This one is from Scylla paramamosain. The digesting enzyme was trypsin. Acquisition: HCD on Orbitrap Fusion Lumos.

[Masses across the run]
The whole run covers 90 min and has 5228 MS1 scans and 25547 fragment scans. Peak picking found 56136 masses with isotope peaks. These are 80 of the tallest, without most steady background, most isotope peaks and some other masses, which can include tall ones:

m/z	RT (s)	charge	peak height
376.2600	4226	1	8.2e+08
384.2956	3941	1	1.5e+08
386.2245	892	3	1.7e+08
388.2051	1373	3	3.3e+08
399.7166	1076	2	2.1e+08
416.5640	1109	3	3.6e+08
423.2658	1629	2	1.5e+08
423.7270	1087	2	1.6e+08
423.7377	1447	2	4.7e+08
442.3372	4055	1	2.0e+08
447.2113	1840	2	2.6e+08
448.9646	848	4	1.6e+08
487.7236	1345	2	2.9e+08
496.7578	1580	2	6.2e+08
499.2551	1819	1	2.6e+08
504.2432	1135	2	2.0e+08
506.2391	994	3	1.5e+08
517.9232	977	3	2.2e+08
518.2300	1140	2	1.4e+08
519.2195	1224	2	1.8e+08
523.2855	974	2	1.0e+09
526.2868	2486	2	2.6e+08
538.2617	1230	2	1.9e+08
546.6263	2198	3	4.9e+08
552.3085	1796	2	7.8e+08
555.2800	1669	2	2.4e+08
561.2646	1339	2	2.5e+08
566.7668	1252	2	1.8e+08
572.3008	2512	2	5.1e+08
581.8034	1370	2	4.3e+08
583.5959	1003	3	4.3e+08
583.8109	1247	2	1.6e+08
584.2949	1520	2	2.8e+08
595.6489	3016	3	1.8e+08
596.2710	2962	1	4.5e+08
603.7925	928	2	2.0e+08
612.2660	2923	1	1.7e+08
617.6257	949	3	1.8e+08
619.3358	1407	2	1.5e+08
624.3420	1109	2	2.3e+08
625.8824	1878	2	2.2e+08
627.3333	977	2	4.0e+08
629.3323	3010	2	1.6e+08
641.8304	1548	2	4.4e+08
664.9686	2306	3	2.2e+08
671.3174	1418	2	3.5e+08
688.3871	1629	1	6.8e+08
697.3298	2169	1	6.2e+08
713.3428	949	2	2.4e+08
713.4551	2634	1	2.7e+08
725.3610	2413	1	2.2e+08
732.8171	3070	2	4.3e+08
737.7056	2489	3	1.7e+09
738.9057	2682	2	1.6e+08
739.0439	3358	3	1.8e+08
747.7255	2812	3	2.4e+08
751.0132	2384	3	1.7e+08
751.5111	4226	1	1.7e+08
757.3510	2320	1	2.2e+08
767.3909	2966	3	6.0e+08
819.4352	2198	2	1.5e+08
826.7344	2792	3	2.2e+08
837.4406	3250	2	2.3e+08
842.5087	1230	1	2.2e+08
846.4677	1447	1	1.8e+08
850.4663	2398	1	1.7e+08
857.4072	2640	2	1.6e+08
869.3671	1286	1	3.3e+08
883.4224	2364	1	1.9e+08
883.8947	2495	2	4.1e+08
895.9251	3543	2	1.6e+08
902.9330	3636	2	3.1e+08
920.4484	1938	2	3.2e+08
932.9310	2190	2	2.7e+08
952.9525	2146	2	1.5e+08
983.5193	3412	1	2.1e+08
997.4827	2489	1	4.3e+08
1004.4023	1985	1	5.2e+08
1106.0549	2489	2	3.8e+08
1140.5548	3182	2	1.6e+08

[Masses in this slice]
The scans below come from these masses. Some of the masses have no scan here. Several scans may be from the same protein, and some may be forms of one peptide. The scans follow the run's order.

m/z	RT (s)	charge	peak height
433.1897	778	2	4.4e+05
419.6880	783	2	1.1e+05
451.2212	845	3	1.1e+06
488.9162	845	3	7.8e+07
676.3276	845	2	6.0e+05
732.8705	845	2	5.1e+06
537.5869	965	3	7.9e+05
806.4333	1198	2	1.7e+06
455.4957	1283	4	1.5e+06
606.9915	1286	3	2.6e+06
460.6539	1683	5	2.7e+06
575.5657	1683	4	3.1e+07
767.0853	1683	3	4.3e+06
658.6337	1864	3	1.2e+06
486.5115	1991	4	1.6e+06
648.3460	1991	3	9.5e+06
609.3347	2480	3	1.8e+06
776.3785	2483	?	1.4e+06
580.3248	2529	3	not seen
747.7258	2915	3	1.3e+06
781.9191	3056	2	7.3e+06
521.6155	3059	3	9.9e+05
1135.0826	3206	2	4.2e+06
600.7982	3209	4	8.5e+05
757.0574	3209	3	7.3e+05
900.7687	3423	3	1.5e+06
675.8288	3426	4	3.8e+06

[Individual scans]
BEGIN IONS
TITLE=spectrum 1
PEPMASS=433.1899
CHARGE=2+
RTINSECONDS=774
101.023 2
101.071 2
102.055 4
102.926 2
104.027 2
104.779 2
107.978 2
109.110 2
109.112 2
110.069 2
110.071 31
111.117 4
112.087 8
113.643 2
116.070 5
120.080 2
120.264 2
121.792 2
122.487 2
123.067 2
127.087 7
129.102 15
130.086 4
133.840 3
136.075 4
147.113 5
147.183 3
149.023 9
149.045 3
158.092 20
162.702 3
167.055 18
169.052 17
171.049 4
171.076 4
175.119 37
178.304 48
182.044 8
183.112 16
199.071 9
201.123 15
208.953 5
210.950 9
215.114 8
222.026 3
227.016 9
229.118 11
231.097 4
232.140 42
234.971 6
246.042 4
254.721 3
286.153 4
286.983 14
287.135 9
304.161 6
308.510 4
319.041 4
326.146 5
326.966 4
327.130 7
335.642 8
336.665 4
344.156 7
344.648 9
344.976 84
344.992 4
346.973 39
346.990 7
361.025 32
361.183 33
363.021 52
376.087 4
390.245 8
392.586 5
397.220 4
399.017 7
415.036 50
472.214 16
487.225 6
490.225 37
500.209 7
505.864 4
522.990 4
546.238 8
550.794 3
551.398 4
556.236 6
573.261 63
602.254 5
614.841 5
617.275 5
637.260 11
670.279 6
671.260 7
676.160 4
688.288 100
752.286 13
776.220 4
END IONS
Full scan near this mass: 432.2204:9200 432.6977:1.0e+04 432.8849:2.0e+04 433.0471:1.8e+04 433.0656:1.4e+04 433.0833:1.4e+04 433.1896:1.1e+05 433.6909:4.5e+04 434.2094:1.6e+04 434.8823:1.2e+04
Ions assigned: 175.119 = y1+, 232.140 = y2+, 361.183 = y3+, 490.225 = y4+, 637.260 = y5+, 752.286 = y6+, 229.118 = b2+, 158.092 = y1-NH3+, 215.114 = y2-NH3+, 344.156 = y3-NH3+, 472.214 = y4-H2O+, 573.261 = y5-CH4SO+, 688.288 = y6-CH4SO+, 201.123 = a2+, 102.055 = imm E, 112.087 = imm R-NH3
Hits:
1) LDM[+15.9949]EEGR - almost certain, 99%
From: Tyrosinase copper-binding domain-containing protein (O3P69_004988, A0AAW0UDF1)

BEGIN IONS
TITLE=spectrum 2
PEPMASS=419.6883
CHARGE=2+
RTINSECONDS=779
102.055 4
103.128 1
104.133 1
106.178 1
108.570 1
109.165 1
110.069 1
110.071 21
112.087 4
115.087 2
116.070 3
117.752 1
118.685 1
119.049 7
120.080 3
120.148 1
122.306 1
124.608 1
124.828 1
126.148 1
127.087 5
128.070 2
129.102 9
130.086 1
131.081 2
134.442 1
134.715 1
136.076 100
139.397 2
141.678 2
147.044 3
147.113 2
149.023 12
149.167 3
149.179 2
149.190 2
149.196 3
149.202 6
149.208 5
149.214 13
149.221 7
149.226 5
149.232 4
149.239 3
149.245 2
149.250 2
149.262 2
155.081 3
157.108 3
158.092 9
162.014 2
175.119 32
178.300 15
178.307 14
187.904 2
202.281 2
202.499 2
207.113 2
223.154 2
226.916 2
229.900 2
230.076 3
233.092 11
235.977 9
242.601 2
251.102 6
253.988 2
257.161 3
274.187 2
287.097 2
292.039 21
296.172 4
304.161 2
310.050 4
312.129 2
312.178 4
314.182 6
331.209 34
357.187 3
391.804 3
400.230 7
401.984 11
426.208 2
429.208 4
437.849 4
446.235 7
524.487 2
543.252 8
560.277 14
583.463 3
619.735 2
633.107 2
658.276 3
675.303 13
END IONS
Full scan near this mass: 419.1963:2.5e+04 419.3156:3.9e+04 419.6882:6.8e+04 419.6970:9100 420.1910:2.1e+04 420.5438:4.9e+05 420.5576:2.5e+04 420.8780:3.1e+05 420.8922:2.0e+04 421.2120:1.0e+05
Ions assigned: 175.119 = y1+, 274.187 = y2+, 331.209 = y3+, 446.235 = y4+, 560.277 = y5+, 675.303 = y6+, 157.108 = y1-H2O+, 158.092 = y1-NH3+, 257.161 = y2-NH3+, 314.182 = y3-NH3+, 429.208 = y4-NH3+, 543.252 = y5-NH3+, 658.276 = y6-NH3+, 251.102 = a2+, 230.076 = internal DN, 287.097 = internal NN[+0.9840]G, 112.087 = imm R-NH3, 136.076 = imm Y
Hits:
1) YDNN[+0.9840]GVR - almost certain, 99%
From: Tyrosinase copper-binding domain-containing protein (O3P69_004988, A0AAW0UDF1)

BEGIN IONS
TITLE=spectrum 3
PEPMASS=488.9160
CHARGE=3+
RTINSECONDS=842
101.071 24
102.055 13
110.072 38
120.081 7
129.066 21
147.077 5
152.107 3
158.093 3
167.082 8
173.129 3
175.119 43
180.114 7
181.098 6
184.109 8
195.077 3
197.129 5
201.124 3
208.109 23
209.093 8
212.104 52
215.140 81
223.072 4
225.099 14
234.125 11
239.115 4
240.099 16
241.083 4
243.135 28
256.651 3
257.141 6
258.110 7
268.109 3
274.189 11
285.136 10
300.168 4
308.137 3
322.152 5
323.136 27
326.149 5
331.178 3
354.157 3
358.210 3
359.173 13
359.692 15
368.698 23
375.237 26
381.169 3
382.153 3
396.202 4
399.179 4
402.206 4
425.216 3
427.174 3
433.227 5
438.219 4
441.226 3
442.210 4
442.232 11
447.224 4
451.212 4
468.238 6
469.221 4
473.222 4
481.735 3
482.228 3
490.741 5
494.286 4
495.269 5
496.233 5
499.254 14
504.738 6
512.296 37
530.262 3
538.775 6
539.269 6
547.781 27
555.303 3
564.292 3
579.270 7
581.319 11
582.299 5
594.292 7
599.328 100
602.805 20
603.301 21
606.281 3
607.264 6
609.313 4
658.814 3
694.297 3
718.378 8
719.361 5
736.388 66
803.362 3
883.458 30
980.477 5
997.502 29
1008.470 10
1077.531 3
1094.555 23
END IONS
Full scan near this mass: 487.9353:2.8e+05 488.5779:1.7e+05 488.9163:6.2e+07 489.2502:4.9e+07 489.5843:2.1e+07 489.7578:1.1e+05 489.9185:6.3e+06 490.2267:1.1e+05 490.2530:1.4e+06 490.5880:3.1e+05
Ions assigned: 175.119 = y1+, 274.189 = y2+, 375.237 = y3+, 512.296 = y4+, 256.651 = y4++, 599.328 = y5+, 300.168 = y5++, 736.388 = y6+, 368.698 = y6++, 883.458 = y7+, 442.232 = y7++, 997.502 = y8+, 499.254 = y8++, 1094.555 = y9+, 547.781 = y9++, 243.135 = b2+, 158.093 = y1-NH3+, 358.210 = y3-NH3+, 494.286 = y4-H2O+, 495.269 = y4-NH3+, 581.319 = y5-H2O+, 718.378 = y6-H2O+, 719.361 = y6-NH3+, 359.692 = y6-H2O++, 433.227 = y7-H2O++, 980.477 = y8-NH3+, 490.741 = y8-NH3++, 1077.531 = y9-NH3+, 538.775 = y9-H2O++, 539.269 = y9-NH3++, 602.805 = y10-H2O++, 603.301 = y10-NH3++, 215.140 = a2+, 173.129 = internal TV-CO, 184.109 = internal PN-CO, 201.124 = internal TV, 212.104 = internal PN, 225.099 = internal HS, 239.115 = internal HT, 240.099 = internal EQ-H2O, 257.141 = internal FH-CO, 258.110 = internal EQ, 285.136 = internal FH, 308.137 = internal SHT-H2O, 326.149 = internal SHT, 359.173 = internal PNF, 399.179 = internal NFH, 425.216 = internal SHTV, 496.233 = internal PNFH, 101.071 = imm Q, 102.055 = imm E, 110.072 = imm H, 120.081 = imm F
Hits:
1) LEQPNFHSHTVR - almost certain, 99%
From: Tyrosinase copper-binding domain-containing protein (O3P69_004988, A0AAW0UDF1)

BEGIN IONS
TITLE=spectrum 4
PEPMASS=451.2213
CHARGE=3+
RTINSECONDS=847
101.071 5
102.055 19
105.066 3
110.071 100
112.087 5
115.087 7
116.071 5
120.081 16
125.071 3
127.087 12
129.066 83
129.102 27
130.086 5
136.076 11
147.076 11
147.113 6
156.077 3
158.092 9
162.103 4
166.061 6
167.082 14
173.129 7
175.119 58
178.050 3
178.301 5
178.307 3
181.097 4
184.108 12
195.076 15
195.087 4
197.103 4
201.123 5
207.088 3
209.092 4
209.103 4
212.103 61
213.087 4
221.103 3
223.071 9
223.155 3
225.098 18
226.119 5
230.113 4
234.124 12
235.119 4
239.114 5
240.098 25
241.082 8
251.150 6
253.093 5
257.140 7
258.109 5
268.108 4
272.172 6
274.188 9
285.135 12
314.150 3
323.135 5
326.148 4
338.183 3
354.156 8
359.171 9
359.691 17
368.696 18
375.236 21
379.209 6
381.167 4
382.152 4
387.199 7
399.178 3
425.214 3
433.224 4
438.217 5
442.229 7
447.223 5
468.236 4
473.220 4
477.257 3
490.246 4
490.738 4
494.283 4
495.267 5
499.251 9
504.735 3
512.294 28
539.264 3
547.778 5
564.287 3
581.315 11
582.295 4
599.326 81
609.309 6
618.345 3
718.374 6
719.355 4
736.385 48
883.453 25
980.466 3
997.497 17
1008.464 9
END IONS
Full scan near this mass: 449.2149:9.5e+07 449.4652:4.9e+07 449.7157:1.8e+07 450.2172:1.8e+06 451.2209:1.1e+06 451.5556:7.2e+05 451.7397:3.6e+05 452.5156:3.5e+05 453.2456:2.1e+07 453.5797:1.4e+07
Relative to scan 3, the neutral mass is about 113.08 Da lighter. The two peak together, so the shorter may have broken off the longer in the ion source. The peaks in common include that scan's y5+, y6+, y6++, y7+, y7++, y8+, y8++ and y9++.
Ions assigned: 175.119 = y1+, 274.188 = y2+, 375.236 = y3+, 512.294 = y4+, 599.326 = y5+, 736.385 = y6+, 368.696 = y6++, 883.453 = y7+, 442.229 = y7++, 997.497 = y8+, 499.251 = y8++, 547.778 = y9++, 258.109 = b2+, 158.092 = y1-NH3+, 494.283 = y4-H2O+, 495.267 = y4-NH3+, 581.315 = y5-H2O+, 582.295 = y5-NH3+, 718.374 = y6-H2O+, 719.355 = y6-NH3+, 359.691 = y6-H2O++, 433.224 = y7-H2O++, 980.466 = y8-NH3+, 490.246 = y8-H2O++, 490.738 = y8-NH3++, 539.264 = y9-NH3++, 240.098 = b2-H2O+, 241.082 = b2-NH3+, 102.055 = a1+, 230.113 = a2+, 173.129 = internal TV-CO, 184.108 = internal PN-CO, 197.103 = internal HS-CO, 201.123 = internal TV, 207.088 = internal HS-H2O, 212.103 = internal PN, 221.103 = internal HT-H2O, 225.098 = internal HS, 226.119 = internal QP, 239.114 = internal HT, 257.140 = internal FH-CO, 285.135 = internal FH, 326.148 = internal SHT, 338.183 = internal HTV, 359.171 = internal PNF, 399.178 = internal NFH, 425.214 = internal SHTV, 101.071 = imm Q, 110.071 = imm H, 112.087 = imm R-NH3, 120.081 = imm F
Hits:
1) EQPNFHSHTVR - almost certain, 99%
From: Tyrosinase copper-binding domain-containing protein (O3P69_004988, A0AAW0UDF1)

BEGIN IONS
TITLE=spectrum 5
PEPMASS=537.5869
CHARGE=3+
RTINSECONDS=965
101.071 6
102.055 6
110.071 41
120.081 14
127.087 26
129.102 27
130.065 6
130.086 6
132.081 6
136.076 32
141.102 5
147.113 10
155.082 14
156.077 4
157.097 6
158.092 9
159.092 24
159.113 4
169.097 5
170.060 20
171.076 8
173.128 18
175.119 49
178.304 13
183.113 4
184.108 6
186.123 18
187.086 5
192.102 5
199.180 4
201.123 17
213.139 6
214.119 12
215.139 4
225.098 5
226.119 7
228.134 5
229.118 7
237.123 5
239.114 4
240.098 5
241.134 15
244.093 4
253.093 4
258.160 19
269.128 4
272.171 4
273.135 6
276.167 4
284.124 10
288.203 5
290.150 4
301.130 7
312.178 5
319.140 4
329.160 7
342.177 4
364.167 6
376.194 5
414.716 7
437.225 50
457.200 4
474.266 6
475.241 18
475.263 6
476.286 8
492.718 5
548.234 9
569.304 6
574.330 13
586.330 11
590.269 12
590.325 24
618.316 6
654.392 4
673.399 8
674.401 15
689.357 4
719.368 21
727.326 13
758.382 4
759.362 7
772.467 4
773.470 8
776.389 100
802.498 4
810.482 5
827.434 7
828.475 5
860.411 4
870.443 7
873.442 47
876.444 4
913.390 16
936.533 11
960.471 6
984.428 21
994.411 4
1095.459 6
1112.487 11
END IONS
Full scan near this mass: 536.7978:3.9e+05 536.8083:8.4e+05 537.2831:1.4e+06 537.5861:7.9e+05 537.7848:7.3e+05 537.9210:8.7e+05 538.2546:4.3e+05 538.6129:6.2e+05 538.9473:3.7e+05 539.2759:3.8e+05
Ions assigned: 175.119 = y1+, 312.178 = y2+, 475.241 = y3+, 590.269 = y4+, 727.326 = y5+, 364.167 = y5++, 913.390 = y7+, 457.200 = y7++, 984.428 = y8+, 492.718 = y8++, 1112.487 = y9+, 158.092 = y1-NH3+, 1095.459 = y9-NH3+, 548.234 = y9-NH3++, 258.160 = a2+, 342.177 = internal NVQ, 101.071 = imm Q, 102.055 = imm E, 110.071 = imm H, 136.076 = imm Y, 159.092 = imm W
Hits:
1) WVNVQAGEHDYHR - almost certain, 99%
From: Tyrosinase copper-binding domain-containing protein (O3P69_004988, A0AAW0UDF1)

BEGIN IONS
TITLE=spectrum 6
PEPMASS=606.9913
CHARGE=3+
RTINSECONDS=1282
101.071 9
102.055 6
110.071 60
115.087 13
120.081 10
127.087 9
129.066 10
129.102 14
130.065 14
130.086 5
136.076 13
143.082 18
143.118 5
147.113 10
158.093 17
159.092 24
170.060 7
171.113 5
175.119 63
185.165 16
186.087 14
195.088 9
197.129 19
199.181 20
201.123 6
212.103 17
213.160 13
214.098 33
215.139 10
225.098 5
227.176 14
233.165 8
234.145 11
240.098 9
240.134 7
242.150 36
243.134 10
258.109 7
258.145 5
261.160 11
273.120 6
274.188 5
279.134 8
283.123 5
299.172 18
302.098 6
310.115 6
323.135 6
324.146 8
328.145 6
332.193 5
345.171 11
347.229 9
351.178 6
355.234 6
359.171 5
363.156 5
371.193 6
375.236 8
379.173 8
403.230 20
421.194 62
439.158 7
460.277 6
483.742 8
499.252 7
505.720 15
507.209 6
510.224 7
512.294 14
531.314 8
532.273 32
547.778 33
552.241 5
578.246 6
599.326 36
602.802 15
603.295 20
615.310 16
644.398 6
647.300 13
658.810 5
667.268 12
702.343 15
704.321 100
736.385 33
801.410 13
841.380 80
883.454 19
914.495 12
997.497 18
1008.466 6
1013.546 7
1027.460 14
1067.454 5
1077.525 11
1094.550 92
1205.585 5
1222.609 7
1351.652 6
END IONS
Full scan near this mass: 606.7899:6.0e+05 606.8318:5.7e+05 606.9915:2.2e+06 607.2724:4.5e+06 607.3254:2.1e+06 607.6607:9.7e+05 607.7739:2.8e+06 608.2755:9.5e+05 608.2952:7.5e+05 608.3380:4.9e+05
Relative to scan 3, this peptide measures about 354.23 Da heavier. Recurring here: that scan's y4+, y5+, y6+, y7+, y8+, y8++, y9+ and y9++.
Ions assigned: 175.119 = y1+, 274.188 = y2+, 375.236 = y3+, 512.294 = y4+, 599.326 = y5+, 736.385 = y6+, 883.454 = y7+, 997.497 = y8+, 499.252 = y8++, 1094.550 = y9+, 547.778 = y9++, 1222.609 = y10+, 1351.652 = y11+, 143.082 = b2+, 242.150 = b3+, 355.234 = b4+, 158.093 = y1-NH3+, 1077.525 = y9-NH3+, 1205.585 = y10-NH3+, 602.802 = y10-H2O++, 603.295 = y10-NH3++, 115.087 = a2+, 359.171 = internal PNF, 371.193 = internal LEQ, 101.071 = imm Q, 102.055 = imm E, 110.071 = imm H, 120.081 = imm F
Hits:
1) AAVLLEQPNFHSHTVR - almost certain, 99%
From: Tyrosinase copper-binding domain-containing protein (O3P69_004988, A0AAW0UDF1)

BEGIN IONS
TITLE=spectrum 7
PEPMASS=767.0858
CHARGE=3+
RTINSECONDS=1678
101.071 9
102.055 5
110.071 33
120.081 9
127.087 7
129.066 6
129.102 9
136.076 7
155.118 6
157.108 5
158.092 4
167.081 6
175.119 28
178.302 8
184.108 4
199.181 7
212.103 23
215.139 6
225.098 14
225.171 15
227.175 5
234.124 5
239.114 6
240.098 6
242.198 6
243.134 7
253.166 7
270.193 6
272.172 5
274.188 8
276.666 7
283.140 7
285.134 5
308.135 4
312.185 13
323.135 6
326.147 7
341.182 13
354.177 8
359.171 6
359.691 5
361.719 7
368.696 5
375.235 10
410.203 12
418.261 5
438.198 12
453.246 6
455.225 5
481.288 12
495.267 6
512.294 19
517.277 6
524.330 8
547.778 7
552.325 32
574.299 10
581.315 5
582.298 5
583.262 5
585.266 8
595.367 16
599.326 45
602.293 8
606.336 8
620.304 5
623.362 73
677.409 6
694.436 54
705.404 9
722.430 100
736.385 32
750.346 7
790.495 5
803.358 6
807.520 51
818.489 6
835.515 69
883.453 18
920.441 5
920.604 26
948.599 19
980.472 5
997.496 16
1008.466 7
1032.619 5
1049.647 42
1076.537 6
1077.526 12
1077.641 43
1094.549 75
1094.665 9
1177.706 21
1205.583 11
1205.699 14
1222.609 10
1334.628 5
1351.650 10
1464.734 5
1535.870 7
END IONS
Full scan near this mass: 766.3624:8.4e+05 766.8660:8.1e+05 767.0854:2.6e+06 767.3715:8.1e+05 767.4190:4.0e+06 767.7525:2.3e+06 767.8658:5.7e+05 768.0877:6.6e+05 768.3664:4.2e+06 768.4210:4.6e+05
Relative to scan 6, this peptide measures about 480.28 Da heavier. Recurring here: that scan's y5+, y6+, y7+, y8+, y9+, y9++, y10+ and y11+. Shifted by that mass: that scan's b2+ to 623.362 (b6+ here), b3+ to 722.430 (b7+ here), b4+ to 835.515 (b8+ here).
Ions assigned: 175.119 = y1+, 274.188 = y2+, 375.235 = y3+, 512.294 = y4+, 599.326 = y5+, 736.385 = y6+, 368.696 = y6++, 883.453 = y7+, 997.496 = y8+, 1094.549 = y9+, 547.778 = y9++, 1222.609 = y10+, 1351.650 = y11+, 1464.734 = y12+, 270.193 = b2+, 481.288 = b4+, 552.325 = b5+, 276.666 = b5++, 623.362 = b6+, 312.185 = b6++, 722.430 = b7+, 361.719 = b7++, 835.515 = b8+, 418.261 = b8++, 948.599 = b9+, 1077.641 = b10+, 1205.699 = b11+, 157.108 = y1-H2O+, 158.092 = y1-NH3+, 495.267 = y4-NH3+, 581.315 = y5-H2O+, 582.298 = y5-NH3+, 359.691 = y6-H2O++, 980.472 = y8-NH3+, 1076.537 = y9-H2O+, 1077.526 = y9-NH3+, 1205.583 = y10-NH3+, 1334.628 = y11-NH3+, 253.166 = b2-NH3+, 127.087 = b2-NH3++, 606.336 = b6-NH3+, 705.404 = b7-NH3+, 818.489 = b8-NH3+, 242.198 = a2+, 524.330 = a5+, 595.367 = a6+, 694.436 = a7+, 807.520 = a8+, 920.604 = a9+, 1049.647 = a10+, 1177.706 = a11+, 184.108 = internal PN-CO, 199.181 = internal LL-CO, 212.103 = internal PN, 215.139 = internal LE-CO, 225.098 = internal HS, 227.175 = internal LL, 239.114 = internal HT, 243.134 = internal LE, 283.140 = internal PNA, 285.134 = internal FH, 308.135 = internal SHT-H2O, 326.147 = internal SHT, 354.177 = internal PNAA, 359.171 = internal PNF, 453.246 = internal PNAAV, 583.262 = internal PNFHS, 101.071 = imm Q, 102.055 = imm E, 110.071 = imm H, 120.081 = imm F
Hits:
1) RIPNAAVLLEQPNFHSHTVR - almost certain, 99%
From: Tyrosinase copper-binding domain-containing protein (O3P69_004988, A0AAW0UDF1)

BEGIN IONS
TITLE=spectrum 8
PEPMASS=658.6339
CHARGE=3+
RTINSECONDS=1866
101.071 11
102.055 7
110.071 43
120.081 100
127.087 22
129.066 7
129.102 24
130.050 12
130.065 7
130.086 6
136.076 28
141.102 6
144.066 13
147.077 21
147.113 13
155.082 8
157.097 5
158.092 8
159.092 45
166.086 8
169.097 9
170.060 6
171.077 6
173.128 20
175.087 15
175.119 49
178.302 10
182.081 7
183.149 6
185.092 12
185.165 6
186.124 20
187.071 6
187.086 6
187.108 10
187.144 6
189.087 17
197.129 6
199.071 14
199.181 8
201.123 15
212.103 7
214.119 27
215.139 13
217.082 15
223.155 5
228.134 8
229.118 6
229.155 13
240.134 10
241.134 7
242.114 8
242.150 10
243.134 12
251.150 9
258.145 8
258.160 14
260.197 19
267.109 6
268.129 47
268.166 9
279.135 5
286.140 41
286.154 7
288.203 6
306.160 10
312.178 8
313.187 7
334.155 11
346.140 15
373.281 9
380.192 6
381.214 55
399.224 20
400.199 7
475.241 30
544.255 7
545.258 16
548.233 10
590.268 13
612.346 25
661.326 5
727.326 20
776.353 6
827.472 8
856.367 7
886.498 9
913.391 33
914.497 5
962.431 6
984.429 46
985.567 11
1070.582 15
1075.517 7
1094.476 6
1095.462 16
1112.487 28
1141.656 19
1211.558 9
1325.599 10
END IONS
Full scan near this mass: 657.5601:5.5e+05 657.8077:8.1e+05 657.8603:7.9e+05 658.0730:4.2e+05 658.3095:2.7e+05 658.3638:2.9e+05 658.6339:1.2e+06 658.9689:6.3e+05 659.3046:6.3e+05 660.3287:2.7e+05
Against scan 5, this peptide measures about 363.14 Da heavier. Shared peaks include scan 5's y1+, y2+, y3+, y4+, y5+, y7+, y8+ and y9+.
Ions assigned: 175.119 = y1+, 312.178 = y2+, 475.241 = y3+, 590.268 = y4+, 727.326 = y5+, 856.367 = y6+, 913.391 = y7+, 984.429 = y8+, 1112.487 = y9+, 1211.558 = y10+, 1325.599 = y11+, 217.082 = b2+, 158.092 = y1-NH3+, 1094.476 = y9-H2O+, 1095.462 = y9-NH3+, 548.233 = y9-NH3++, 199.071 = b2-H2O+, 346.140 = b3-H2O+, 189.087 = a2+, 313.187 = internal VNV, 400.199 = internal WVN, 101.071 = imm Q, 102.055 = imm E, 110.071 = imm H, 120.081 = imm F, 136.076 = imm Y, 159.092 = imm W
Hits:
1) DTFWVNVQAGEHDYHR - almost certain, 99%
From: Tyrosinase copper-binding domain-containing protein (O3P69_004988, A0AAW0UDF1)

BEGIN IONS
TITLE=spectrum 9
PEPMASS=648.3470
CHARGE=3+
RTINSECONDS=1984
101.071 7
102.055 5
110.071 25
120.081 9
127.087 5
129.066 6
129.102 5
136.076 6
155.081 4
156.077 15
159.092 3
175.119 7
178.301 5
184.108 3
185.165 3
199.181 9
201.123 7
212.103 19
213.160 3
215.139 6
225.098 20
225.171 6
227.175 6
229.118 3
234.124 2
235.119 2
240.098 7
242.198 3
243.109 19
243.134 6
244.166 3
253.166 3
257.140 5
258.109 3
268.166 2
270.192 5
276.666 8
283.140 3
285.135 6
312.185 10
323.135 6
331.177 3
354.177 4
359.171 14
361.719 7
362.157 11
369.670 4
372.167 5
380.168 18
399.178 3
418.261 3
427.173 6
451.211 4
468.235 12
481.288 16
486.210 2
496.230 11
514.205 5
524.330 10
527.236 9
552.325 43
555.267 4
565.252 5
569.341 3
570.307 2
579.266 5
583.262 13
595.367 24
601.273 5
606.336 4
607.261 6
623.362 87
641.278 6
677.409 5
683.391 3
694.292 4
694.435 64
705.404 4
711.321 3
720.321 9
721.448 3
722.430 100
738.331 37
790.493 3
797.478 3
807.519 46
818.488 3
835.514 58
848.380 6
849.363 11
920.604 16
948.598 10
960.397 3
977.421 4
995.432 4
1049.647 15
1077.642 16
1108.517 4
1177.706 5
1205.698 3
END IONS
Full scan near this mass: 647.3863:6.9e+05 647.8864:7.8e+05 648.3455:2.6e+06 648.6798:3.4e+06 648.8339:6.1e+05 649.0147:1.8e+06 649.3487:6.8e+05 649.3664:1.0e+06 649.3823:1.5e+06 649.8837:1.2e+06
Relative to scan 7, the neutral mass is about 356.22 Da lighter. Shared peaks include scan 7's b6++, b7+, b7++, b8+, b8++, b9+, b10+ and b11+. Shifted by that mass: scan 7's y4+ to 156.077 (y1+ here), y5+ to 243.109 (y2+ here), y6+ to 380.168 (y3+ here), y7+ to 527.236 (y4+ here), y8+ to 641.278 (y5+ here).
Ions assigned: 156.077 = y1+, 243.109 = y2+, 380.168 = y3+, 527.236 = y4+, 641.278 = y5+, 738.331 = y6+, 369.670 = y6++, 995.432 = y8+, 1108.517 = y9+, 270.192 = b2+, 481.288 = b4+, 552.325 = b5+, 276.666 = b5++, 623.362 = b6+, 312.185 = b6++, 722.430 = b7+, 361.719 = b7++, 835.514 = b8+, 418.261 = b8++, 948.598 = b9+, 1077.642 = b10+, 1205.698 = b11+, 225.098 = y2-H2O+, 362.157 = y3-H2O+, 720.321 = y6-H2O+, 848.380 = y7-H2O+, 849.363 = y7-NH3+, 977.421 = y8-H2O+, 253.166 = b2-NH3+, 127.087 = b2-NH3++, 175.119 = b3-H2O++, 606.336 = b6-NH3+, 705.404 = b7-NH3+, 818.488 = b8-NH3+, 242.198 = a2+, 524.330 = a5+, 595.367 = a6+, 694.435 = a7+, 807.519 = a8+, 920.604 = a9+, 1049.647 = a10+, 1177.706 = a11+, 184.108 = internal PN-CO, 185.165 = internal VL-CO, 199.181 = internal LL-CO, 212.103 = internal PN, 213.160 = internal VL, 215.139 = internal LE-CO, 227.175 = internal LL, 240.098 = internal EQ-H2O, 243.134 = internal LE, 257.140 = internal FH-CO, 258.109 = internal EQ, 283.140 = internal PNA, 285.135 = internal FH, 354.177 = internal PNAA, 359.171 = internal PNF, 372.167 = internal FHS, 399.178 = internal NFH, 486.210 = internal NFHS, 496.230 = internal PNFH, 583.262 = internal PNFHS, 101.071 = imm Q, 102.055 = imm E, 110.071 = imm H, 120.081 = imm F
Hits:
1) RIPNAAVLLEQPNFHSH - almost certain, 99%
From: Tyrosinase copper-binding domain-containing protein (O3P69_004988, A0AAW0UDF1)

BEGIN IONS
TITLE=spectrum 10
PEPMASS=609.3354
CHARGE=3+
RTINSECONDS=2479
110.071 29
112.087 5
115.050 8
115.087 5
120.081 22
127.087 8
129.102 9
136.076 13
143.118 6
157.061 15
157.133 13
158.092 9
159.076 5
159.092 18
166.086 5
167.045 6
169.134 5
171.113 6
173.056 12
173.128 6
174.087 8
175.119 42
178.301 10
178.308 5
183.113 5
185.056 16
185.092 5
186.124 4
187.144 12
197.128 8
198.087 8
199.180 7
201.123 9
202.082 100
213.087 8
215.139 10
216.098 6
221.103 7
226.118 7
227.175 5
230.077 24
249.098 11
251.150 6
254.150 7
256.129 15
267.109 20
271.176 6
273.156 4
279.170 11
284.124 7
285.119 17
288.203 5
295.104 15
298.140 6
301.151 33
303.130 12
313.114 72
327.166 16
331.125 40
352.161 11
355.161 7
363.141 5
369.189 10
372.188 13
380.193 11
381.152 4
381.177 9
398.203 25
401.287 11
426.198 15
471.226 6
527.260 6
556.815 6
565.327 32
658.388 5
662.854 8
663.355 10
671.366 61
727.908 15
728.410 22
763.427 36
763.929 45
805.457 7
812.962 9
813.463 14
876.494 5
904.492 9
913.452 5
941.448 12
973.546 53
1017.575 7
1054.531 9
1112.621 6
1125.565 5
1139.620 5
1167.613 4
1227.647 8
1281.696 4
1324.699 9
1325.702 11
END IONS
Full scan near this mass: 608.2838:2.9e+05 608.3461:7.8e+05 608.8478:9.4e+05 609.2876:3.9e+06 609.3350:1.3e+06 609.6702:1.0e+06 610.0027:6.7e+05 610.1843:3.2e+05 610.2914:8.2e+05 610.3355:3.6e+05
Ions assigned: 175.119 = y1+, 288.203 = y2+, 401.287 = y3+, 658.388 = y5+, 805.457 = y6+, 876.494 = y7+, 973.546 = y8+, 565.327 = y9++, 671.366 = y11++, 727.908 = y12++, 763.427 = y13++, 812.962 = y14++, 202.082 = b2+, 301.151 = b3+, 372.188 = b4+, 158.092 = y1-NH3+, 271.176 = y2-NH3+, 1112.621 = y9-NH3+, 556.815 = y9-NH3++, 1227.647 = y10-NH3+, 1324.699 = y11-NH3+, 662.854 = y11-NH3++, 185.056 = b2-NH3+, 284.124 = b3-NH3+, 355.161 = b4-NH3+, 174.087 = a2+, 273.156 = a3+, 369.189 = internal PDR, 112.087 = imm R-NH3, 120.081 = imm F, 663.355 = y11-NH3++ iso1, 728.410 = y12++ iso1, 763.929 = y13++ iso1, 813.463 = y14++ iso1, 1325.702 = y11-NH3+ iso1
Hits:
1) SNVAIPDRPAFQELIR - almost certain, 99%
From: Tyrosinase copper-binding domain-containing protein (O3P69_004988, A0AAW0UDF1)

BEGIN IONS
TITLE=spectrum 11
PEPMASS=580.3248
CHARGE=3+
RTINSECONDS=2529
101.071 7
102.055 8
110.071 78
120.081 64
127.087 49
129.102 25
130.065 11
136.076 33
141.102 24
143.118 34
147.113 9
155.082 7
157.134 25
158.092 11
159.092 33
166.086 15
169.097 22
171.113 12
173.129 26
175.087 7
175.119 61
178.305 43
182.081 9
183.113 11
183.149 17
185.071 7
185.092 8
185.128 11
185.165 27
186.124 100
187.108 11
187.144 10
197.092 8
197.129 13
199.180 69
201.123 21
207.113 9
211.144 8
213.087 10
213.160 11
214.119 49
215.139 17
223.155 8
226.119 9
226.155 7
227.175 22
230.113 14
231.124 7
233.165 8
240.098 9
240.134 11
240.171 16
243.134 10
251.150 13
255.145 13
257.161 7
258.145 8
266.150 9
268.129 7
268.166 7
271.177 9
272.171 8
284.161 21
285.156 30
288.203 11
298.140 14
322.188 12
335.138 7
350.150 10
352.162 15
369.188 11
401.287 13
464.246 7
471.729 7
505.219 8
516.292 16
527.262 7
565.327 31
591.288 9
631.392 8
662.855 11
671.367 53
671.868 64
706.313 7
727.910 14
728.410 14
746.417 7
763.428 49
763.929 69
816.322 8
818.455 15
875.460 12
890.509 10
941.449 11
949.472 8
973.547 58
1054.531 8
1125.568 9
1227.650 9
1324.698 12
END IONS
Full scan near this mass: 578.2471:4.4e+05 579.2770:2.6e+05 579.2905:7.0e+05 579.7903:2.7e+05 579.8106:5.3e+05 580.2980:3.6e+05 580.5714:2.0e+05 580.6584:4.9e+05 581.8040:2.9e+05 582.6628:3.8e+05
Relative to scan 10, the neutral mass is about 87.03 Da lighter. The peaks in common include scan 10's y1+, y2+, y3+, y8+, y9++, y11++, y12++ and y13++. Shifted by that mass: that scan's b3+ to 214.119 (b2+ here), b4+ to 285.156 (b3+ here).
Ions assigned: 175.119 = y1+, 288.203 = y2+, 401.287 = y3+, 973.547 = y8+, 565.327 = y9++, 671.367 = y11++, 727.910 = y12++, 763.428 = y13++, 214.119 = b2+, 285.156 = b3+, 158.092 = y1-NH3+, 271.177 = y2-NH3+, 1227.650 = y10-NH3+, 1324.698 = y11-NH3+, 662.855 = y11-NH3++, 197.092 = b2-NH3+, 268.129 = b3-NH3+, 186.124 = a2+, 257.161 = a3+, 369.188 = internal PDR, 101.071 = imm Q, 102.055 = imm E, 120.081 = imm F, 671.868 = y11++ iso1, 728.410 = y12++ iso1, 763.929 = y13++ iso1
Hits:
1) NVAIPDRPAFQELIR - almost certain, 99%
From: Tyrosinase copper-binding domain-containing protein (O3P69_004988, A0AAW0UDF1)

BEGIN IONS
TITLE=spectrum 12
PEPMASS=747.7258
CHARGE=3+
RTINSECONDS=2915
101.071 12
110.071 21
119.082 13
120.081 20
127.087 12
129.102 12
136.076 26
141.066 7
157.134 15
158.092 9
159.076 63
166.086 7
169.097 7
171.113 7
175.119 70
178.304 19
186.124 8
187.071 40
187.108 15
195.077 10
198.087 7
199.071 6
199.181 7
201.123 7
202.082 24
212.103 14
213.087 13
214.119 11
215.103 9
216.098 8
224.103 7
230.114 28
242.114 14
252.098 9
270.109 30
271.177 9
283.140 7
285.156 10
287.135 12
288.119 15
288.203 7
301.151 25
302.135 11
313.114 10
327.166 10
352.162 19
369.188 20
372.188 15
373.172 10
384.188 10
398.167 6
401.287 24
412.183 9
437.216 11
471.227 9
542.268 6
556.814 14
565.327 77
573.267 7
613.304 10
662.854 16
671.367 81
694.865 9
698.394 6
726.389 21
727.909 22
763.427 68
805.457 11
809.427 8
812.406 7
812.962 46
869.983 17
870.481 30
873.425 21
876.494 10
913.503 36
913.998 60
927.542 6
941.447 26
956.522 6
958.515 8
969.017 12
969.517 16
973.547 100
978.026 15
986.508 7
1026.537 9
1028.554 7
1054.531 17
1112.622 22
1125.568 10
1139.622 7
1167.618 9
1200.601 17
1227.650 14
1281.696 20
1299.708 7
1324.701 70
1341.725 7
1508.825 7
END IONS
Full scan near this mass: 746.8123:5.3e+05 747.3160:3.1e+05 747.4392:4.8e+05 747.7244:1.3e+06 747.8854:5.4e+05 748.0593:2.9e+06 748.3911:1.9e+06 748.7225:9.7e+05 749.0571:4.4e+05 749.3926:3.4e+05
Compared with scan 10, this peptide measures about 415.17 Da heavier. Recurring here: scan 10's y6+, y7+, y8+, y9++, y11++, y12++, y13++ and y14++.
Ions assigned: 175.119 = y1+, 288.203 = y2+, 401.287 = y3+, 805.457 = y6+, 876.494 = y7+, 973.547 = y8+, 565.327 = y9++, 1341.725 = y11+, 671.367 = y11++, 727.909 = y12++, 763.427 = y13++, 812.962 = y14++, 869.983 = y15++, 913.503 = y16++, 187.071 = b2+, 288.119 = b3+, 158.092 = y1-NH3+, 271.177 = y2-NH3+, 956.522 = y8-NH3+, 1112.622 = y9-NH3+, 556.814 = y9-NH3++, 1227.650 = y10-NH3+, 1324.701 = y11-NH3+, 662.854 = y11-NH3++, 1508.825 = y13-NH3+, 969.017 = y17-NH3++, 270.109 = b3-H2O+, 398.167 = b4-H2O+, 159.076 = a2+, 169.097 = internal PA, 171.113 = internal VA, 186.124 = internal NV-CO, 198.087 = internal QS-H2O, 202.082 = internal SN, 212.103 = internal TQ-H2O, 213.087 = internal PD, 214.119 = internal NV, 216.098 = internal QS, 230.114 = internal TQ, 283.140 = internal ATQ-H2O, 285.156 = internal NVA, 301.151 = internal ATQ, 369.188 = internal PDR, 372.188 = internal SNVA, 573.267 = internal PAFQE, 101.071 = imm Q, 120.081 = imm F, 870.481 = y15++ iso1, 913.998 = y16++ iso1, 969.517 = y17-NH3++ iso1
Hits:
1) DATQSNVAIPDRPAFQELIR - almost certain, 99%
From: Tyrosinase copper-binding domain-containing protein (O3P69_004988, A0AAW0UDF1)

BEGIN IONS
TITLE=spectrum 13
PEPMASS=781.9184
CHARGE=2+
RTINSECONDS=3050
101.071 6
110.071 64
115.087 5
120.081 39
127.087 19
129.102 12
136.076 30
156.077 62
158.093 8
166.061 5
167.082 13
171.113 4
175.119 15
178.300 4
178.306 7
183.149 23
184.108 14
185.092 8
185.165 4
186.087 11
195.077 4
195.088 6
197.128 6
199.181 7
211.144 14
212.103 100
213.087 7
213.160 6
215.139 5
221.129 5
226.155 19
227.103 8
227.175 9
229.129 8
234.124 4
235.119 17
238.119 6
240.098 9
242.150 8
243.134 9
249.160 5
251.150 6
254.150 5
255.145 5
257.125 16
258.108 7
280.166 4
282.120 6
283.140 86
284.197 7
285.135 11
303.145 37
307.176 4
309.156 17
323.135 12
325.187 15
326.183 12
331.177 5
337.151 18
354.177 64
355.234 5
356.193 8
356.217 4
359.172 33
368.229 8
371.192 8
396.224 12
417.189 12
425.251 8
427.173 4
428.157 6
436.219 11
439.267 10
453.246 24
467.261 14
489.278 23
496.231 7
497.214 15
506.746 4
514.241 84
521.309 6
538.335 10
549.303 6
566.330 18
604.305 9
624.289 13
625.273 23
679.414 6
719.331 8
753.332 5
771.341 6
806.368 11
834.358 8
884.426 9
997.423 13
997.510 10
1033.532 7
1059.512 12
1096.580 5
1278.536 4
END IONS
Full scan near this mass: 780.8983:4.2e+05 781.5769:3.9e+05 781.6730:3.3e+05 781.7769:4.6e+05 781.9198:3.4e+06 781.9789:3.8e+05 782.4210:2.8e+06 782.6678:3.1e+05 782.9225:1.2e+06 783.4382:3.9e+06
Ions assigned: 156.077 = y1+, 303.145 = y2+, 417.189 = y3+, 514.241 = y4+, 771.341 = y6+, 884.426 = y7+, 997.510 = y8+, 1096.580 = y9+, 211.144 = b2+, 325.187 = b3+, 396.224 = b4+, 467.261 = b5+, 566.330 = b6+, 679.414 = b7+, 285.135 = y2-H2O+, 496.231 = y4-H2O+, 497.214 = y4-NH3+, 625.273 = y5-NH3+, 753.332 = y6-H2O+, 307.176 = b3-H2O+, 549.303 = b6-NH3+, 183.149 = a2+, 368.229 = a4+, 439.267 = a5+, 538.335 = a6+, 242.150 = internal AAV, 257.125 = internal NAA, 283.140 = internal PNA, 284.197 = internal AVL, 354.177 = internal PNAA, 355.234 = internal AAVL, 356.193 = internal NAAV, 356.217 = internal LLE, 359.172 = internal PNF, 371.192 = internal LEQ, 453.246 = internal PNAAV, 101.071 = imm Q, 110.071 = imm H, 120.081 = imm F
Hits:
1) IPNAAVLLEQPNFH - almost certain, 99%
From: Tyrosinase copper-binding domain-containing protein (O3P69_004988, A0AAW0UDF1)

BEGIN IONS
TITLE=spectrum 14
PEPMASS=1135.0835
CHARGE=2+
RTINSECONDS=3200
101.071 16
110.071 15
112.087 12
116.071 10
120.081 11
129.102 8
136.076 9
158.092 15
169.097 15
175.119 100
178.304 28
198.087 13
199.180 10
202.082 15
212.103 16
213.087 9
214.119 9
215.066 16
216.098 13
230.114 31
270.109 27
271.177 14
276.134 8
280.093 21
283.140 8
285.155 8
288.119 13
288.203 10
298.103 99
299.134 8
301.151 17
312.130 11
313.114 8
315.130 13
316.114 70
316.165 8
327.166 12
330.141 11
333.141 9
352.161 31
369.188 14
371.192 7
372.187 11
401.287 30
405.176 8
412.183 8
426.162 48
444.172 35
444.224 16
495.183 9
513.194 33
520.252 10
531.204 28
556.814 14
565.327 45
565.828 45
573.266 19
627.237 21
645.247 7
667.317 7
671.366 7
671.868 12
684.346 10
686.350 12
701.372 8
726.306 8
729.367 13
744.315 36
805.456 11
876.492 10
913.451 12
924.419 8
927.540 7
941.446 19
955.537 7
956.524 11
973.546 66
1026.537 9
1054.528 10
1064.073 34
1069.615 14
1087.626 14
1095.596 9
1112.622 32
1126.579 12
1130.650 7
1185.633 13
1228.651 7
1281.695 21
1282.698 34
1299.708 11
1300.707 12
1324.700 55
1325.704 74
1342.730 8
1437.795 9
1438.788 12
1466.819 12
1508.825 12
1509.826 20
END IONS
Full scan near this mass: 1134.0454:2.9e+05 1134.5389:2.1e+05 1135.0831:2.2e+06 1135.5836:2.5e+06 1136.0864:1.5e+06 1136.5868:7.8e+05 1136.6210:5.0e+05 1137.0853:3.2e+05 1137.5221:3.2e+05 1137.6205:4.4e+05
Compared with scan 12, the neutral mass is about 28.00 Da heavier. Recurring here: scan 12's y1+, y2+, y3+, y6+, y7+, y8+ and y11++. Moved by the same mass: scan 12's b2+ to 215.066, b3+ to 316.114.
Ions assigned: 175.119 = y1+, 288.203 = y2+, 401.287 = y3+, 805.456 = y6+, 876.492 = y7+, 973.546 = y8+, 671.366 = y11++, 215.066 = b2+, 316.114 = b3+, 444.172 = b4+, 531.204 = b5+, 645.247 = b6+, 744.315 = b7+, 158.092 = y1-NH3+, 271.177 = y2-NH3+, 955.537 = y8-H2O+, 956.524 = y8-NH3+, 1112.622 = y9-NH3+, 1324.700 = y11-NH3+, 1437.795 = y12-NH3+, 1508.825 = y13-NH3+, 298.103 = b3-H2O+, 426.162 = b4-H2O+, 513.194 = b5-H2O+, 627.237 = b6-H2O+, 726.306 = b7-H2O+, 288.119 = a3+, 1126.579 = precursor-NH3++, 169.097 = internal PA, 198.087 = internal QS-H2O, 202.082 = internal SN, 212.103 = internal TQ-H2O, 213.087 = internal PD, 214.119 = internal NV, 216.098 = internal QS, 230.114 = internal TQ, 276.134 = internal FQ, 283.140 = internal ATQ-H2O, 285.155 = internal NVA, 301.151 = internal ATQ, 312.130 = internal QSN-H2O, 316.165 = internal PAF, 330.141 = internal QSN, 369.188 = internal PDR, 371.192 = internal QEL, 372.187 = internal SNVA, 405.176 = internal FQE, 444.224 = internal PAFQ, 573.266 = internal PAFQE, 684.346 = internal PDRPAF, 686.350 = internal PAFQEL, 101.071 = imm Q, 112.087 = imm R-NH3, 120.081 = imm F, 1325.704 = y11-NH3+ iso1, 1438.788 = y12-NH3+ iso1, 1509.826 = y13-NH3+ iso1
Hits:
1) [+27.9949]-DATQSNVAIPDRPAFQELIR - highly likely, 90%
From: Tyrosinase copper-binding domain-containing protein (O3P69_004988, A0AAW0UDF1)

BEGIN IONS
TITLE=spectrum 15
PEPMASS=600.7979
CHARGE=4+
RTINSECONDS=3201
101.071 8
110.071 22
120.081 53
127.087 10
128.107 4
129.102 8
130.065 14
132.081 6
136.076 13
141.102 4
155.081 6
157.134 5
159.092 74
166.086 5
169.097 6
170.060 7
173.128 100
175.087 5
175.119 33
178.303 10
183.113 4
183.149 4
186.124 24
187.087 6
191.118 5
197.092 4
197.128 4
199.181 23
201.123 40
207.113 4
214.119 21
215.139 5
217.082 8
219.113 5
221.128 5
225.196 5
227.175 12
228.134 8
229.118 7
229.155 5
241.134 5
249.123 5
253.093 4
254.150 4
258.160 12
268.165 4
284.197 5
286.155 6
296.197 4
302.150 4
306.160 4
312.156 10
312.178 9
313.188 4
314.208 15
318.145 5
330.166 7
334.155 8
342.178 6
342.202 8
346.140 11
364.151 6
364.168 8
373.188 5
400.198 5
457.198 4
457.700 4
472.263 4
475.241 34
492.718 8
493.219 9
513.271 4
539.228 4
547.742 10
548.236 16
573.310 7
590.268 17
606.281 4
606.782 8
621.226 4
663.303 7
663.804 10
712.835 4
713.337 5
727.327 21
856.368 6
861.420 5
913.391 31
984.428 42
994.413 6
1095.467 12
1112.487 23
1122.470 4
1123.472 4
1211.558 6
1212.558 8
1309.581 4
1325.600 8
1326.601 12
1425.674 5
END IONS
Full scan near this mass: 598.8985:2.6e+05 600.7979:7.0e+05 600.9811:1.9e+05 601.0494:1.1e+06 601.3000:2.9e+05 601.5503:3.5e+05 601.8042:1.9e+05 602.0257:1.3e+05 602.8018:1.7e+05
Compared with scan 8, the neutral mass is about 426.28 Da heavier. Recurring here: that scan's y4+, y5+, y6+, y7+, y8+, y9+, y10+ and y11+.
Ions assigned: 175.119 = y1+, 312.178 = y2+, 475.241 = y3+, 590.268 = y4+, 727.327 = y5+, 364.168 = y5++, 856.368 = y6+, 913.391 = y7+, 457.198 = y7++, 984.428 = y8+, 492.718 = y8++, 1112.487 = y9+, 1211.558 = y10+, 606.281 = y10++, 1325.600 = y11+, 663.303 = y11++, 712.835 = y12++, 201.123 = b2+, 314.208 = b3+, 1095.467 = y9-NH3+, 547.742 = y9-H2O++, 548.236 = y9-NH3++, 183.113 = b2-H2O+, 296.197 = b3-H2O+, 173.128 = a2+, 186.124 = internal VN-CO, 199.181 = internal IL-CO, 214.119 = internal VN, 217.082 = internal DT, 221.128 = internal TF-CO, 227.175 = internal IL, 228.134 = internal VQ, 229.118 = internal LD, 249.123 = internal TF, 253.093 = internal HD, 258.160 = internal WV-CO, 286.155 = internal WV, 306.160 = internal FW-CO, 312.156 = internal LDT-H2O, 313.188 = internal VNV, 330.166 = internal LDT, 334.155 = internal FW, 342.178 = internal NVQ, 342.202 = internal LLD, 346.140 = internal DTF-H2O, 364.151 = internal DTF, 400.198 = internal WVN, 101.071 = imm Q, 110.071 = imm H, 120.081 = imm F, 136.076 = imm Y, 159.092 = imm W, 457.700 = y7++ iso1, 493.219 = y8++ iso1, 663.804 = y11++ iso1, 713.337 = y12++ iso1, 1212.558 = y10+ iso1, 1326.601 = y11+ iso1
Hits:
1) SILLDTFWVNVQAGEHDYHR - almost certain, 99%
From: Tyrosinase copper-binding domain-containing protein (O3P69_004988, A0AAW0UDF1)

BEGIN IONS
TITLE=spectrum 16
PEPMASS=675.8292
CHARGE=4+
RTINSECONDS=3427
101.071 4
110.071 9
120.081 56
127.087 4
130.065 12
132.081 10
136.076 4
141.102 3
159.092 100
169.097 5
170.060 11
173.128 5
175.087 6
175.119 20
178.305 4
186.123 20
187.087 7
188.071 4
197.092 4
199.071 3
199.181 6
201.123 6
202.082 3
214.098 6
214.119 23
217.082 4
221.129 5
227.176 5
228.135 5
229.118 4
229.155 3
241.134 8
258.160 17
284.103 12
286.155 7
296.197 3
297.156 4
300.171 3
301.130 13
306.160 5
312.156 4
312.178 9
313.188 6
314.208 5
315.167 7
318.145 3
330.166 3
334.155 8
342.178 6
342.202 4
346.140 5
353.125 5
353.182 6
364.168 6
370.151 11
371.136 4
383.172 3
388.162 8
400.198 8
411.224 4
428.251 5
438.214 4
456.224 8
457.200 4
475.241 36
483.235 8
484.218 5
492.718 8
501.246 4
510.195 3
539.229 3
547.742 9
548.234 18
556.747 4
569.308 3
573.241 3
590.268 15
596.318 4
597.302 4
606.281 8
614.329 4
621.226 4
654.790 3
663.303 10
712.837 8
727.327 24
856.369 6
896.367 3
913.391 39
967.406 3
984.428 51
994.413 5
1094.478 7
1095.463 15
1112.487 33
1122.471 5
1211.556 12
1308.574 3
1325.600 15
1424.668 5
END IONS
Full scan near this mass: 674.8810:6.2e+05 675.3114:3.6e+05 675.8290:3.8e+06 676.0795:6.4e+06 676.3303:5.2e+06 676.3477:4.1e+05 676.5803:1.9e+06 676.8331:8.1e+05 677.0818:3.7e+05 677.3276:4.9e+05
Against scan 15, the neutral mass is about 300.13 Da heavier. Shared peaks include scan 15's y8+, y8++, y9+, y10+, y10++, y11+, y11++ and y12++. Moved by the same mass: that scan's b2+ to 501.246 (b4+ here), b3+ to 614.329 (b5+ here).
Ions assigned: 175.119 = y1+, 312.178 = y2+, 475.241 = y3+, 590.268 = y4+, 727.327 = y5+, 364.168 = y5++, 856.369 = y6+, 913.391 = y7+, 457.200 = y7++, 984.428 = y8+, 492.718 = y8++, 1112.487 = y9+, 556.747 = y9++, 1211.556 = y10+, 606.281 = y10++, 1325.600 = y11+, 663.303 = y11++, 1424.668 = y12+, 712.837 = y12++, 301.130 = b2+, 388.162 = b3+, 501.246 = b4+, 614.329 = b5+, 573.241 = y4-NH3+, 896.367 = y7-NH3+, 967.406 = y8-NH3+, 1094.478 = y9-H2O+, 1095.463 = y9-NH3+, 547.742 = y9-H2O++, 548.234 = y9-NH3++, 1308.574 = y11-NH3+, 654.790 = y11-NH3++, 284.103 = b2-NH3+, 370.151 = b3-H2O+, 371.136 = b3-NH3+, 483.235 = b4-H2O+, 484.218 = b4-NH3+, 596.318 = b5-H2O+, 597.302 = b5-NH3+, 173.128 = internal SI-CO, 186.123 = internal VN-CO, 199.071 = internal DT-H2O, 199.181 = internal IL-CO, 201.123 = internal SI, 202.082 = internal NS, 214.119 = internal VN, 217.082 = internal DT, 227.176 = internal IL, 228.135 = internal VQ, 229.118 = internal LD, 258.160 = internal WV-CO, 286.155 = internal WV, 296.197 = internal SIL-H2O, 297.156 = internal NSI-H2O, 306.160 = internal FW-CO, 312.156 = internal LDT-H2O, 313.188 = internal VNV, 314.208 = internal SIL, 315.167 = internal NSI, 330.166 = internal LDT, 334.155 = internal FW, 342.178 = internal NVQ, 342.202 = internal LLD, 400.198 = internal WVN, 428.251 = internal NSIL, 101.071 = imm Q, 110.071 = imm H, 120.081 = imm F, 136.076 = imm Y, 159.092 = imm W
Hits:
1) WNSILLDTFWVNVQAGEHDYHR - almost certain, 99%
From: Tyrosinase copper-binding domain-containing protein (O3P69_004988, A0AAW0UDF1)

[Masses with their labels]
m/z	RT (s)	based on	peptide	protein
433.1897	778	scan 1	LDM[+15.9949]EEGR	Tyrosinase copper-binding domain-containing protein (A0AAW0UDF1)
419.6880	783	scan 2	YDNN[+0.9840]GVR	Tyrosinase copper-binding domain-containing protein (A0AAW0UDF1)
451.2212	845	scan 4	EQPNFHSHTVR	Tyrosinase copper-binding domain-containing protein (A0AAW0UDF1)
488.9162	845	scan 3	LEQPNFHSHTVR	Tyrosinase copper-binding domain-containing protein (A0AAW0UDF1)
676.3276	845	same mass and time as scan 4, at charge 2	EQPNFHSHTVR	Tyrosinase copper-binding domain-containing protein (A0AAW0UDF1)
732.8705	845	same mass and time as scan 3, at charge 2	LEQPNFHSHTVR	Tyrosinase copper-binding domain-containing protein (A0AAW0UDF1)
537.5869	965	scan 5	WVNVQAGEHDYHR	Tyrosinase copper-binding domain-containing protein (A0AAW0UDF1)
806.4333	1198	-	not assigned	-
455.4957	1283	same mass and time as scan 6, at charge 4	AAVLLEQPNFHSHTVR	Tyrosinase copper-binding domain-containing protein (A0AAW0UDF1)
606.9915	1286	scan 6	AAVLLEQPNFHSHTVR	Tyrosinase copper-binding domain-containing protein (A0AAW0UDF1)
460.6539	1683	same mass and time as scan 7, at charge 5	RIPNAAVLLEQPNFHSHTVR	Tyrosinase copper-binding domain-containing protein (A0AAW0UDF1)
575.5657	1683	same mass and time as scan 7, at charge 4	RIPNAAVLLEQPNFHSHTVR	Tyrosinase copper-binding domain-containing protein (A0AAW0UDF1)
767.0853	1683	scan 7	RIPNAAVLLEQPNFHSHTVR	Tyrosinase copper-binding domain-containing protein (A0AAW0UDF1)
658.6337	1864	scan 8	DTFWVNVQAGEHDYHR	Tyrosinase copper-binding domain-containing protein (A0AAW0UDF1)
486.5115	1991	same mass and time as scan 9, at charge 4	RIPNAAVLLEQPNFHSH	Tyrosinase copper-binding domain-containing protein (A0AAW0UDF1)
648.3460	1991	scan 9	RIPNAAVLLEQPNFHSH	Tyrosinase copper-binding domain-containing protein (A0AAW0UDF1)
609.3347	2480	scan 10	SNVAIPDRPAFQELIR	Tyrosinase copper-binding domain-containing protein (A0AAW0UDF1)
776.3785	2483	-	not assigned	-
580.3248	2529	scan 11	NVAIPDRPAFQELIR	Tyrosinase copper-binding domain-containing protein (A0AAW0UDF1)
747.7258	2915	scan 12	DATQSNVAIPDRPAFQELIR	Tyrosinase copper-binding domain-containing protein (A0AAW0UDF1)
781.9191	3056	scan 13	IPNAAVLLEQPNFH	Tyrosinase copper-binding domain-containing protein (A0AAW0UDF1)
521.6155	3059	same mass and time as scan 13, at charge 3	IPNAAVLLEQPNFH	Tyrosinase copper-binding domain-containing protein (A0AAW0UDF1)
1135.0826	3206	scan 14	[+27.9949]-DATQSNVAIPDRPAFQELIR	Tyrosinase copper-binding domain-containing protein (A0AAW0UDF1)
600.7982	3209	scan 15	SILLDTFWVNVQAGEHDYHR	Tyrosinase copper-binding domain-containing protein (A0AAW0UDF1)
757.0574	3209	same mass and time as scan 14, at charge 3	[+27.9949]-DATQSNVAIPDRPAFQELIR	Tyrosinase copper-binding domain-containing protein (A0AAW0UDF1)
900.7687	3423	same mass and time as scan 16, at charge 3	WNSILLDTFWVNVQAGEHDYHR	Tyrosinase copper-binding domain-containing protein (A0AAW0UDF1)
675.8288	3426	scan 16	WNSILLDTFWVNVQAGEHDYHR	Tyrosinase copper-binding domain-containing protein (A0AAW0UDF1)

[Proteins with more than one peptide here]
- Scans 1, 2, 3, 4, 5, 6, 7, 8, 9, 10, 11, 12, 13, 14, 15 and 16: 15 peptides of Tyrosinase copper-binding domain-containing protein (O3P69_004988, A0AAW0UDF1). These scans cover residues 496-551 and 638-657 of its 834 residues.